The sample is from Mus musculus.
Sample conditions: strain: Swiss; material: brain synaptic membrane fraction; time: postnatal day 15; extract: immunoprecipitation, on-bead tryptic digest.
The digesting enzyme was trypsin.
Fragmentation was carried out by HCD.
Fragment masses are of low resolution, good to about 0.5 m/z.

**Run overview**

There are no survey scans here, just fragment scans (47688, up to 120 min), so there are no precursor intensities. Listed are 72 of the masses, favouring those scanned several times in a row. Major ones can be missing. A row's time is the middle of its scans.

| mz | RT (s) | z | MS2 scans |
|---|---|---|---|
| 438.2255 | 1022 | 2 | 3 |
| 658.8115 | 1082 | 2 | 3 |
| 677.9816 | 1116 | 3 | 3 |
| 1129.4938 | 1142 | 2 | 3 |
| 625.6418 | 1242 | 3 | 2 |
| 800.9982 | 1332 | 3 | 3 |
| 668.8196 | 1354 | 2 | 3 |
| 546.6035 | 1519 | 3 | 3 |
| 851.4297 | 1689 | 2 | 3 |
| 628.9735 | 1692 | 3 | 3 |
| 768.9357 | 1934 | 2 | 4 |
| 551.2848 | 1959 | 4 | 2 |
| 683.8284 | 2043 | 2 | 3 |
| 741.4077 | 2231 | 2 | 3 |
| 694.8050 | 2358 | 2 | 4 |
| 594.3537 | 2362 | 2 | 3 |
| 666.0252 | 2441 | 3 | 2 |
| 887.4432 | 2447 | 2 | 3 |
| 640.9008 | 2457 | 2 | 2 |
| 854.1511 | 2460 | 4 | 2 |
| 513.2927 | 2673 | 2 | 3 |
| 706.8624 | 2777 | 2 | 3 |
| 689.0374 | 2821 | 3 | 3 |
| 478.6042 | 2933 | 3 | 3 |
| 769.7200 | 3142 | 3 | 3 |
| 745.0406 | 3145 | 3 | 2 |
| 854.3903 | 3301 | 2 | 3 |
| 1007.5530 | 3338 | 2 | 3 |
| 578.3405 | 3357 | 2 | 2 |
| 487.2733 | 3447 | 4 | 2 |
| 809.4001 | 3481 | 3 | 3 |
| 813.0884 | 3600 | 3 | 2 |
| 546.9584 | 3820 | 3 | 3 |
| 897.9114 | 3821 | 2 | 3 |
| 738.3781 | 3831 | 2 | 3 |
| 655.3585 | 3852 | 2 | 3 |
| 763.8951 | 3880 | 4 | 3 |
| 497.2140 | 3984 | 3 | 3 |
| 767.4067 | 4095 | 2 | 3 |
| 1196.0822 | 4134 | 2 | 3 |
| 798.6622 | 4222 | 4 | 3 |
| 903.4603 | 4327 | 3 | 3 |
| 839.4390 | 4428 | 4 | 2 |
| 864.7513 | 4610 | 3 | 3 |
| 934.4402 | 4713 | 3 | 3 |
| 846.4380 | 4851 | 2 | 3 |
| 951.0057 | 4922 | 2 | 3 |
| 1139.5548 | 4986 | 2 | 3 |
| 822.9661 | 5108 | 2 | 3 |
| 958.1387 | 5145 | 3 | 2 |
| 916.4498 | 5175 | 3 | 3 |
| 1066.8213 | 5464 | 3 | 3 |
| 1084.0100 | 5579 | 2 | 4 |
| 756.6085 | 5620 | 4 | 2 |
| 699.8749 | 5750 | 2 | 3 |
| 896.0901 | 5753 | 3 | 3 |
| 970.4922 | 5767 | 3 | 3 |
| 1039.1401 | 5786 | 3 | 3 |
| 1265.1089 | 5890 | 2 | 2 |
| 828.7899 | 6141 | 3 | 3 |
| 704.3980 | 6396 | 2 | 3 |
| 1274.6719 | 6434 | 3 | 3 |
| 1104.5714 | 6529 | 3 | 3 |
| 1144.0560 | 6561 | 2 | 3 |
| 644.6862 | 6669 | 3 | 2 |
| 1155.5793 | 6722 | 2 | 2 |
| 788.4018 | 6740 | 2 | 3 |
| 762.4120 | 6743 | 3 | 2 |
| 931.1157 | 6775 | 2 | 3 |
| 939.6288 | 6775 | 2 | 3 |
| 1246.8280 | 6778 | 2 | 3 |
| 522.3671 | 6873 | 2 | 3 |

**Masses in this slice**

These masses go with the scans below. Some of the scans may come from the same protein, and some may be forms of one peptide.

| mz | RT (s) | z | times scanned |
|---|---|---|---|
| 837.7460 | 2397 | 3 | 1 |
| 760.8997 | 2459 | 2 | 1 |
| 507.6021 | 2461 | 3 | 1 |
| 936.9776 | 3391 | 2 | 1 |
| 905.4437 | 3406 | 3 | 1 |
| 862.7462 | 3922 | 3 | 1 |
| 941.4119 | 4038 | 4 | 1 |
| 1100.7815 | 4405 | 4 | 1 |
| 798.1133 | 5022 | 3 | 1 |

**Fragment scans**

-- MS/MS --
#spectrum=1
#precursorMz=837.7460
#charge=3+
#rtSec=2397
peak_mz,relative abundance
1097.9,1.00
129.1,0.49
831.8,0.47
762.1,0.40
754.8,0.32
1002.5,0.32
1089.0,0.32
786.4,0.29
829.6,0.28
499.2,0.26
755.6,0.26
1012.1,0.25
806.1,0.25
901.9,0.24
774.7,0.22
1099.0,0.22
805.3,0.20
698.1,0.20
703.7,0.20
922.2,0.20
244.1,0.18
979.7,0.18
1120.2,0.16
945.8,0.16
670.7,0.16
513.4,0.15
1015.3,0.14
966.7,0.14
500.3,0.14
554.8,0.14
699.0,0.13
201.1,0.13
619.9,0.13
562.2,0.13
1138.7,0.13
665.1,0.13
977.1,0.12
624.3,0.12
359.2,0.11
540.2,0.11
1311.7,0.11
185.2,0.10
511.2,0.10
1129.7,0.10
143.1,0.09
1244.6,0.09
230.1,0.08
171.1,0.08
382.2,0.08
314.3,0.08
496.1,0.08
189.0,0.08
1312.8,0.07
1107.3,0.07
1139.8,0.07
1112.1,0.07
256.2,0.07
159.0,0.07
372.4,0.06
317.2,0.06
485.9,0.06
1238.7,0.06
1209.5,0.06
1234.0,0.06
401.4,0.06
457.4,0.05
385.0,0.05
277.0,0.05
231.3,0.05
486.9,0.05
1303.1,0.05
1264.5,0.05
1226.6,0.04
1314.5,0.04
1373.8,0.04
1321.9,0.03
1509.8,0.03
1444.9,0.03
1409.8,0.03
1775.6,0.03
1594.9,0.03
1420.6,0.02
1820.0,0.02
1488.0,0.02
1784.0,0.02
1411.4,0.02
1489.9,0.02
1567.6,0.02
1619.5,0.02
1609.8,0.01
Matched peaks: 244.1 [y(2)], 499.2 [y(5)], 786.4 [y(8)], 1002.5 [y(10)], 1244.6 [y(12)], 1373.8 [y(13)], 1097.9 [y(21)^2+], 774.7 [y(22)^3+], 189.0 [b(2)], 317.2 [b(3)], 511.2 [b(5)], 256.2 [b(5)^2+], 754.8 [b(14)^2+], 1609.8 [b(15)], 703.7 [b(20)^3+], 129.1 [y(1)-18], 1226.6 [y(12)-18], 171.1 [b(2)-18], 805.3 [b(15)^2+ or b(8)-17], 831.8 [prec-18^3+]
Leading candidate: STKPPSSHSDIEELTDSSLPASPK via the M+1 peak
Est. probability: 99%
Alternatives: none
From: Neuron navigator 3 (Nav3, Q80TN7)

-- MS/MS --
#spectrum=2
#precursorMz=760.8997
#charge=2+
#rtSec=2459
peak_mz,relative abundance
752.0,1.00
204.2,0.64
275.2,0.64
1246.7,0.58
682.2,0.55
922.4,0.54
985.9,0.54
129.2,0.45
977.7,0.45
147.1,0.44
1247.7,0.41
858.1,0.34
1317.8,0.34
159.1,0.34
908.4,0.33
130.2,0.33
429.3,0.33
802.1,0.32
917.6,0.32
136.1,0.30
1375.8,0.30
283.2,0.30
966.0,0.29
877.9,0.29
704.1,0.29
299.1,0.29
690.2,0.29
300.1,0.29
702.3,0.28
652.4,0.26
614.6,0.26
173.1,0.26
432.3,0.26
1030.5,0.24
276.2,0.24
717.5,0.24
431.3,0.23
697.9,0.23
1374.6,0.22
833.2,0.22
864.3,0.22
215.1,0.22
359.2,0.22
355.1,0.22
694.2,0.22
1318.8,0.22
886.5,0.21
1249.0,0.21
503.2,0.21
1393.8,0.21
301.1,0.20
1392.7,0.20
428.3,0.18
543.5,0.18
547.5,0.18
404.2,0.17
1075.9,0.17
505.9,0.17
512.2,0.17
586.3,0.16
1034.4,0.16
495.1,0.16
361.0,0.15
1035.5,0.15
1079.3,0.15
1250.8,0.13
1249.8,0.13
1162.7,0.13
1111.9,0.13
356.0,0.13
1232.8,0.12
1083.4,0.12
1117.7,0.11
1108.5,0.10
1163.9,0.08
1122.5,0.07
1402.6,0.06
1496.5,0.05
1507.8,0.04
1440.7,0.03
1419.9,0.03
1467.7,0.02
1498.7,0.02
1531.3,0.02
Matched peaks: 147.1 [y(1)], 204.2 [y(2)], 275.2 [y(3)], 404.2 [y(4)], 495.1 [y(9)^2+], 1162.7 [y(11)], 682.2 [y(13)^2+], 717.5 [y(14)^2+], 159.1 [b(2)], 359.2 [b(4)], 917.6 [b(9)], 1030.5 [b(10)], 1117.7 [b(11)], 1246.7 [b(12)], 1317.8 [b(13)], 1374.6 [b(14)], 129.2 [y(1)-18], 586.3 [y(6)-18], 702.3 [y(7)-17], 428.3 [b(5)-18], 752.0 [prec-18^2+], 1247.7 [b(12) isotope], 1318.8 [b(13) isotope]
Leading candidate: SALSSSLRDLSEAGK
Est. probability: 99%
Alternatives: none
From: IQ motif and SEC7 domain-containing protein 1 (Iqsec1, Q8R0S2)

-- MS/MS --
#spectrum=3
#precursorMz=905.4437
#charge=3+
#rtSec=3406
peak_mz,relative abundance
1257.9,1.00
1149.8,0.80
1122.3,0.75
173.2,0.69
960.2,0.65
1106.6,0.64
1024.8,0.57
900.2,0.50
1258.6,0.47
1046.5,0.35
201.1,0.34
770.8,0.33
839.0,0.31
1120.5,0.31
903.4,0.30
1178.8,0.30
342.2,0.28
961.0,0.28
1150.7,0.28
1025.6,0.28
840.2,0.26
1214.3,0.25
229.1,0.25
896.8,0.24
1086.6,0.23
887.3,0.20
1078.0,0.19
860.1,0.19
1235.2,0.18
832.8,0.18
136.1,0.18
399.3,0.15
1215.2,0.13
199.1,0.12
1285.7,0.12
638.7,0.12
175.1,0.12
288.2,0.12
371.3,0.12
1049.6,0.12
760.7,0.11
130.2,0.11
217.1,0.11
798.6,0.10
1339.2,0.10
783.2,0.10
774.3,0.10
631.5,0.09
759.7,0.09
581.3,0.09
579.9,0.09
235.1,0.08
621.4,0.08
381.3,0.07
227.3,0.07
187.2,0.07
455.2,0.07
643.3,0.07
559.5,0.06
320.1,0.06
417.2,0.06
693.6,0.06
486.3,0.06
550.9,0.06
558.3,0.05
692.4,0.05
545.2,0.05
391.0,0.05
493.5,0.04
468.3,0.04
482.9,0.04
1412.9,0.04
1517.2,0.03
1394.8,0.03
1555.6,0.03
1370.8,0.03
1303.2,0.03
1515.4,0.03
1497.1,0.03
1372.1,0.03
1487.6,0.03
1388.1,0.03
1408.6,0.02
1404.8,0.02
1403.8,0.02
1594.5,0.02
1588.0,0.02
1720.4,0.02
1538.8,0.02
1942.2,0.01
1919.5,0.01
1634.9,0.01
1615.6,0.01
Matched peaks: 545.2 [y(4)], 581.3 [y(9)^2+], 638.7 [y(10)^2+], 1403.8 [y(11)], 860.1 [y(14)^2+], 903.4 [y(15)^2+], 960.2 [y(16)^2+], 1024.8 [y(17)^2+], 1149.8 [y(19)^2+], 1214.3 [y(20)^2+], 1257.9 [y(21)^2+], 839.0 [y(21)^3+], 201.1 [b(2)], 288.2 [b(3)], 417.2 [b(4)], 455.2 [b(8)^2+], 130.2 [y(1)-17], 1258.6 [y(10)-17], 693.6 [y(11)-18^2+], 486.3 [b(5)-18], 896.8 [b(16)-18^2+], 173.2 [a(2)], 832.8 [b(15)-18^2+ or y(21)-18^3+], 136.1 [imm Y], 1404.8 [y(11) isotope]
Leading candidate: SLSESYELSSDLQDKQVEMLERK
Est. probability: 99%
Alternatives: none
From: IQ motif and SEC7 domain-containing protein 1 (Iqsec1, Q8R0S2)

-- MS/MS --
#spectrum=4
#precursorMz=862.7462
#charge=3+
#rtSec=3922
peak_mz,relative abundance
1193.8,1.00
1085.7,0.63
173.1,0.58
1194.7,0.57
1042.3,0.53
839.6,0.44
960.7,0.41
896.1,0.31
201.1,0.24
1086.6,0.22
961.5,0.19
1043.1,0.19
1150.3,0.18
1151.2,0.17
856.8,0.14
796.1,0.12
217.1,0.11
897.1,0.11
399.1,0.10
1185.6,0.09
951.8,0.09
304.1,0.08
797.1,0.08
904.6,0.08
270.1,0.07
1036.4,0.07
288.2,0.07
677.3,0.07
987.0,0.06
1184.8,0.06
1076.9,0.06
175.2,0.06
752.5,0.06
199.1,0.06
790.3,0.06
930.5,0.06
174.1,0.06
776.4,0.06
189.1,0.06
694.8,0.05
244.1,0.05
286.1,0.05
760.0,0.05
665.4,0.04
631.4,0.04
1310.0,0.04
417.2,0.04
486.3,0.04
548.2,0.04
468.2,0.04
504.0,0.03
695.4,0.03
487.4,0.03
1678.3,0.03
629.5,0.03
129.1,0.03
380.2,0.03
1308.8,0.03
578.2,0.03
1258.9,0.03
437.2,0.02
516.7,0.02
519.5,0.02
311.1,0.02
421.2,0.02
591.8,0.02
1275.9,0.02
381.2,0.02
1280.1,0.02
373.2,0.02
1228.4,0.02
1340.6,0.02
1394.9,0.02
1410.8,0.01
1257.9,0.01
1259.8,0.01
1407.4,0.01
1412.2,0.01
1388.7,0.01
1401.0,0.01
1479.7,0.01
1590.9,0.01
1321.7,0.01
Against scan 3, the neutral mass is about 128.09 Da lighter. The peaks in common include scan 3's b(2) and b(3). Moved by the same mass, divided by the ion's charge: scan 3's y(14)^2+ to 796.1 (y(13)^2+ here), y(15)^2+ to 839.6 (y(14)^2+ here), y(16)^2+ to 896.1 (y(15)^2+ here), y(17)^2+ to 960.7 (y(16)^2+ here), y(20)^2+ to 1150.3 (y(19)^2+ here).
Matched peaks: 175.2 [y(1)], 304.1 [y(2)], 548.2 [y(4)], 677.3 [y(5)], 776.4 [y(6)], 904.6 [y(7)], 1388.7 [y(11)], 694.8 [y(11)^2+], 752.5 [y(12)^2+], 1590.9 [y(13)], 796.1 [y(13)^2+], 839.6 [y(14)^2+], 896.1 [y(15)^2+], 960.7 [y(16)^2+], 1042.3 [y(17)^2+], 1150.3 [y(19)^2+], 1193.8 [y(20)^2+], 201.1 [b(2)], 288.2 [b(3)], 504.0 [b(5)], 286.1 [y(2)-18], 270.1 [b(3)-18], 486.3 [b(5)-18], 173.1 [a(2)], 399.1 [b(4)-18 or y(3)-18], 951.8 [y(16)-18^2+ or y(16)-17^2+], 1085.7 [y(18)^2+ or b(19)^2+], 856.8 [prec-18^3+]
Leading candidate: SLSESYELSSDLQDKQVEMLER
Est. probability: 99%
Alternatives: none
From: IQ motif and SEC7 domain-containing protein 1 (Iqsec1, Q8R0S2)

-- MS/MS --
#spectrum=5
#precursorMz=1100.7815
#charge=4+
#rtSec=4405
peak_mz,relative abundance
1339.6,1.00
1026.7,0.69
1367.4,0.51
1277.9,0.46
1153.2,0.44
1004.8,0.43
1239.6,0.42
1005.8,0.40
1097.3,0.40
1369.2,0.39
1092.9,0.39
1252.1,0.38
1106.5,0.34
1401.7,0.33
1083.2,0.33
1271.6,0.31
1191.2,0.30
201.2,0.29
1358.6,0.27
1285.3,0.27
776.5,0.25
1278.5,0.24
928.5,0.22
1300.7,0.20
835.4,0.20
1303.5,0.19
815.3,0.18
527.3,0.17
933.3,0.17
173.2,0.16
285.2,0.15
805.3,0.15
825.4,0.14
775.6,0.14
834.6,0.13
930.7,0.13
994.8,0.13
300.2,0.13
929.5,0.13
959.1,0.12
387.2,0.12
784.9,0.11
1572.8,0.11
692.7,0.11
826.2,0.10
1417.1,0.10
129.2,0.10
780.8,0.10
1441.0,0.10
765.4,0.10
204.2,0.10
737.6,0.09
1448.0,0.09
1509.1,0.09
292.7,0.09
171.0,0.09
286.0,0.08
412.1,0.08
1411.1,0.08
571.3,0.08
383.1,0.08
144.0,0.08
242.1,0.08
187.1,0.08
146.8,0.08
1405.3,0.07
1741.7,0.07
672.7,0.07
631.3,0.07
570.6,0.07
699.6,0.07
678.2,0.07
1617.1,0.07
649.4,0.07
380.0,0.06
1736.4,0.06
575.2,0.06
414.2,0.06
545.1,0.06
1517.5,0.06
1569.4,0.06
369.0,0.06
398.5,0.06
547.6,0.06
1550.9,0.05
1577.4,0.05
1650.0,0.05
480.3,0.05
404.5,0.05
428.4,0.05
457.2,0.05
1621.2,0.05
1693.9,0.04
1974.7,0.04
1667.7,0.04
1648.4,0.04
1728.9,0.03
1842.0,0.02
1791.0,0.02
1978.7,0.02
Matched peaks: 815.3 [y(7)], 1106.5 [y(19)^2+], 1252.1 [y(21)^2+], 835.4 [y(21)^3+], 1736.4 [y(31)^2+], 285.2 [b(2)], 527.3 [b(4)], 928.5 [b(8)], 1239.6 [b(11)], 784.9 [b(15)^2+], 1667.7 [b(16)], 834.6 [b(16)^2+], 1728.9 [b(31)^2+], 1153.2 [b(31)^3+], 129.2 [y(1)-18], 1097.3 [y(19)-18^2+], 1411.1 [b(26)-18^2+], 1339.6 [a(13)], 780.8 [y(20)^3+ or y(13)^2+], 929.5 [b(8) isotope]
Leading candidate: FHIESAQDPDVGANSVQTYELSPSEHFELDLKPLQENSK via the M+1 peak
Est. probability: 70%
Alternatives: none
From: Protocadherin alpha C2 (Pcdhac2, Q91Y09), if the peptide is right

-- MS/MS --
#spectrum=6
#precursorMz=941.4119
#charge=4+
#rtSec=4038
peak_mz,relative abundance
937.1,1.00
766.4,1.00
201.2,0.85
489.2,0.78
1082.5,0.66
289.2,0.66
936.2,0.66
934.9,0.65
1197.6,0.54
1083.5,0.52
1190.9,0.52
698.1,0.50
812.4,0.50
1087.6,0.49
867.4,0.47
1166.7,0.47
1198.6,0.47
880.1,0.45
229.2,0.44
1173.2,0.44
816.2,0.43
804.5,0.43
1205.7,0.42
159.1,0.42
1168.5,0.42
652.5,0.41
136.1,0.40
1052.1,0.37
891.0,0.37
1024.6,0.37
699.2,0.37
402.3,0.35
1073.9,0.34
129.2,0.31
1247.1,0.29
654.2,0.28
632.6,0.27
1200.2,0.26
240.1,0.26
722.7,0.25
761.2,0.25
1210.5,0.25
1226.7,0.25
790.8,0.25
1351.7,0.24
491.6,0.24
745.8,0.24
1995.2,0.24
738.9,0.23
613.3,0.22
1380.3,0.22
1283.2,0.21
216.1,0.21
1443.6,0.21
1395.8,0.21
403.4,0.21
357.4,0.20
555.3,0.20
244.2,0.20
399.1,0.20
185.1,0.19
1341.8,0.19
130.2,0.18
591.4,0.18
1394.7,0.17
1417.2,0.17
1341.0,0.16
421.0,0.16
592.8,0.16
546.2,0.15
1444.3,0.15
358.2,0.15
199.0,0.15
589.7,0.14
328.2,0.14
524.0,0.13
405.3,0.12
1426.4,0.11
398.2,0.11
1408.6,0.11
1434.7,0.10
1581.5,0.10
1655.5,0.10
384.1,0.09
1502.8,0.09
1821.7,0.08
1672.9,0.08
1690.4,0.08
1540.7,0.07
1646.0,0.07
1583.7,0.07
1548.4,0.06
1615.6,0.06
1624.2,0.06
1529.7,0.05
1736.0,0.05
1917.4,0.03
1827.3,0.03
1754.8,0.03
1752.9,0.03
Matched peaks: 289.2 [y(3)], 402.3 [y(4)], 489.2 [y(5)], 652.5 [y(6)], 766.4 [y(7)], 1083.5 [y(10)], 867.4 [y(24)^3+], 1408.6 [y(26)^2+], 229.2 [b(2)], 1082.5 [b(21)^2+], 1283.2 [b(24)^2+], 1341.0 [b(25)^2+], 1434.7 [b(27)^2+], 555.3 [b(5)-18], 1166.7 [b(22)-18^2+], 201.2 [a(2)], 1583.7 [a(15)], 937.1 [prec-18^4+], 136.1 [imm Y], 159.1 [imm W]
Leading candidate: DLQSEFGVATDSHHSSFGSSSWSQDTSQ[Deamidated]NYSLGGR
Est. probability: 30%
Alternatives: DLQSEFGVATDSHHSSFGSSSWSQDTSQNYSLGGR via the M+1 peak [20%]; DLQ[Deamidated]SEFGVATDSHHSSFGSSSWSQDTSQNYSLGGR [15%]; DLQSEFGVATDSHHSSFGSSSWSQ[Deamidated]DTSQNYSLGGR [5%]
From: 182 kDa tankyrase-1-binding protein (Tnks1bp1, P58871), if the peptide is right

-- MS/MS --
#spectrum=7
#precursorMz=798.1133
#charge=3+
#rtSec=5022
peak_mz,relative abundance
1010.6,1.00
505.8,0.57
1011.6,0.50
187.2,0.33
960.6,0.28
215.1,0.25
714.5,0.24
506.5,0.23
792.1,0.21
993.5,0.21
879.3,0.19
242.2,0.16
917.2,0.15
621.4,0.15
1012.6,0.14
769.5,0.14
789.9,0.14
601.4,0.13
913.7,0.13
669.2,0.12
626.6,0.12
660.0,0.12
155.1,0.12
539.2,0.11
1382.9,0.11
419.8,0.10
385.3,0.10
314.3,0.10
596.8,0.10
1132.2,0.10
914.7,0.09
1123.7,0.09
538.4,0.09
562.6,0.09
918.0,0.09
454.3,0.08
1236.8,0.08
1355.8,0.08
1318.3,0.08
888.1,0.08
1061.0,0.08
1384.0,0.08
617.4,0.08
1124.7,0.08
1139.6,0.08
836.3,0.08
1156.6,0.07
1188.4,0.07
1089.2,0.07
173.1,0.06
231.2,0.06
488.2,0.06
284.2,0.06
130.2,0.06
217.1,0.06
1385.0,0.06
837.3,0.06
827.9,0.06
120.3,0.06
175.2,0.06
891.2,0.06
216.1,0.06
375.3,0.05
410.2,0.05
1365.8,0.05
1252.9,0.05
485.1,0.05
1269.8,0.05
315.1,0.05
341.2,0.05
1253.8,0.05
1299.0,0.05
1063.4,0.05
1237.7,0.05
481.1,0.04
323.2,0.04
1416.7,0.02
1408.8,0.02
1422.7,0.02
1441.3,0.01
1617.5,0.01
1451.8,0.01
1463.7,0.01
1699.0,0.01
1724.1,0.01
Matched peaks: 175.2 [y(1)], 375.3 [y(3)], 488.2 [y(4)], 601.4 [y(5)], 769.5 [y(7)], 385.3 [y(7)^2+], 913.7 [y(9)], 1010.6 [y(10)], 1123.7 [y(11)], 562.6 [y(11)^2+], 1236.8 [y(12)], 1724.1 [y(16)], 1061.0 [y(20)^2+], 1089.2 [y(21)^2+], 669.2 [b(7)], 1156.6 [b(11)], 1269.8 [b(12)], 1382.9 [b(13)], 993.5 [y(10)-17], 410.2 [b(5)-17], 539.2 [b(6)-17], 1139.6 [b(11)-17], 626.6 [b(12)-18^2+], 914.7 [y(9) isotope], 1011.6 [y(10) isotope], 1124.7 [y(11) isotope], 1237.7 [y(12) isotope]
Leading candidate: QSGPGELPDKFIIPGSPAIISIR
Est. probability: 99%
Alternatives: none
From: Protocadherin alpha C2 (Pcdhac2, Q91Y09) (or a close relative)

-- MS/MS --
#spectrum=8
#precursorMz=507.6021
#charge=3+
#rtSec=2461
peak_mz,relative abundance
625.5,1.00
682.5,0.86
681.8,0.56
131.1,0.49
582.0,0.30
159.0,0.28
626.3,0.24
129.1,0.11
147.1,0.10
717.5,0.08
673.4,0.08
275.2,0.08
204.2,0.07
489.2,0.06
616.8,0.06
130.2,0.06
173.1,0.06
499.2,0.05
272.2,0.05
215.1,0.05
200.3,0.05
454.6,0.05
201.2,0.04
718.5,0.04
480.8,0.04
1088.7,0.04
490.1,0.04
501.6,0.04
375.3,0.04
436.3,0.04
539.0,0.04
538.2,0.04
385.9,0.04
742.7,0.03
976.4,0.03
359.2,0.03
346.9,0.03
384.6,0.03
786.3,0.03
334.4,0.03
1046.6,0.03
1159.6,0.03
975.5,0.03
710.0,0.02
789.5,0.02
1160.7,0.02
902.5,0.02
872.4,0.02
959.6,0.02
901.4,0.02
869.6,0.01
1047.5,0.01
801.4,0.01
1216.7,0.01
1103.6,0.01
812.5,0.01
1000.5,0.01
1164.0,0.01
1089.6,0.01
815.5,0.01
The same neutral mass as scan 2, at another charge and at about the same time. The peaks in common include scan 2's b(2), b(4), y(1), y(2), y(3), y(13)^2+ and y(14)^2+.
Matched peaks: 147.1 [y(1)], 204.2 [y(2)], 275.2 [y(3)], 538.2 [y(10)^2+], 582.0 [y(11)^2+], 625.5 [y(12)^2+], 681.8 [y(13)^2+], 717.5 [y(14)^2+], 159.0 [b(2)], 272.2 [b(3)], 359.2 [b(4)], 129.1 [y(1)-18], 131.1 [a(2)]
Leading candidate: SALSSSLRDLSEAGK
Est. probability: 99%
Alternatives: none
From: IQ motif and SEC7 domain-containing protein 1 (Iqsec1, Q8R0S2)

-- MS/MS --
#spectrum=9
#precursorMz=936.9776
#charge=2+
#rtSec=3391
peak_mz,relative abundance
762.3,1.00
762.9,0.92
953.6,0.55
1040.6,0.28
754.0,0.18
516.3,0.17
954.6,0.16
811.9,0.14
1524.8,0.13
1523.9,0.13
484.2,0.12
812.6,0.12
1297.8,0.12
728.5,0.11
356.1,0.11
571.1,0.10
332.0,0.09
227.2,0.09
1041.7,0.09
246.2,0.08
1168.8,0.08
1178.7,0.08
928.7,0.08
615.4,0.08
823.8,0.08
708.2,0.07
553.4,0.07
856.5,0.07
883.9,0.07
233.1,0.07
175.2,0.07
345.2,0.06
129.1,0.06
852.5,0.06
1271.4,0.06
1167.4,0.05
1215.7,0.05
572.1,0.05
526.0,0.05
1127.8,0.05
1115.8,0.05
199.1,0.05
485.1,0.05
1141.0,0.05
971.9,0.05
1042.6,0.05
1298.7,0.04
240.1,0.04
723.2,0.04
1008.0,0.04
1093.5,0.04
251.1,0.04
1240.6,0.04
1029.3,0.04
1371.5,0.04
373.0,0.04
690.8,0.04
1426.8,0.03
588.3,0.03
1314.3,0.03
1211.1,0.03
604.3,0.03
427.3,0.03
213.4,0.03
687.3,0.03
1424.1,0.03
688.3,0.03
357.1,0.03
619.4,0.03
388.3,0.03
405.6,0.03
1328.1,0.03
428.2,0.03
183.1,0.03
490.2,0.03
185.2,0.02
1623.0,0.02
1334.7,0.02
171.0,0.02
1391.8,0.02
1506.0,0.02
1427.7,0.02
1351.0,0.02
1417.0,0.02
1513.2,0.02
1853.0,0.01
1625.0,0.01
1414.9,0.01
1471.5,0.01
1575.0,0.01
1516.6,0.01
Matched peaks: 175.2 [y(1)], 246.2 [y(2)], 345.2 [y(3)], 516.3 [y(5)], 615.4 [y(6)], 728.5 [y(7)], 856.5 [y(9)], 953.6 [y(10)], 1040.6 [y(11)], 1168.8 [y(12)], 1297.8 [y(13)], 1426.8 [y(14)], 1523.9 [y(15)], 762.3 [y(15)^2+], 1623.0 [y(16)], 811.9 [y(16)^2+], 251.1 [b(2)], 1506.0 [y(15)-18], 233.1 [b(2)-18], 687.3 [b(6)-18], 1240.6 [b(12)-18], 954.6 [y(10) isotope], 1041.7 [y(11) isotope], 1298.7 [y(13) isotope], 1427.7 [y(14) isotope], 1524.8 [y(15) isotope]
Leading candidate: YSVPEEQSPGALVGNVAR
Est. probability: 99%
Alternatives: none
From: Protocadherin alpha C2 (Pcdhac2, Q91Y09)

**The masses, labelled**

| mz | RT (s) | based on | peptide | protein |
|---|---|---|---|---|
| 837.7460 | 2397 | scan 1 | STKPPSSHSDIEELTDSSLPASPK via the M+1 peak | Nav3 |
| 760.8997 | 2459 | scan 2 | SALSSSLRDLSEAGK | Iqsec1 |
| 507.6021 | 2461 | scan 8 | SALSSSLRDLSEAGK | Iqsec1 |
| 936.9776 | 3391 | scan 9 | YSVPEEQSPGALVGNVAR | Pcdhac2 |
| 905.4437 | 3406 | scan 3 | SLSESYELSSDLQDKQVEMLERK | Iqsec1 |
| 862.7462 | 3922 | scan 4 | SLSESYELSSDLQDKQVEMLER | Iqsec1 |
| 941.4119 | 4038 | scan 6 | DLQSEFGVATDSHHSSFGSSSWSQDTSQ[Deamidated]NYSLGGR (only a guess) | Tnks1bp1, if the peptide is right |
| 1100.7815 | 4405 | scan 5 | FHIESAQDPDVGANSVQTYELSPSEHFELDLKPLQENSK via the M+1 peak (uncertain) | Pcdhac2, if the peptide is right |
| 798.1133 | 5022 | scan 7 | QSGPGELPDKFIIPGSPAIISIR | Pcdhac2 (or a close relative) |

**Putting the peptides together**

- Scans 2, 3, 4 and 8: 3 peptides of IQ motif and SEC7 domain-containing protein 1 (Iqsec1, Q8R0S2). These scans cover residues 104-126 and 918-932 of its 961 residues.
- Scans 7 and 9: 2 peptides of Protocadherin alpha C2 (Pcdhac2, Q91Y09). These scans cover residues 45-62 and 934-956 of its 1006 residues. 1 of the peptides could also come from a close relative. Scan 5 may belong here too.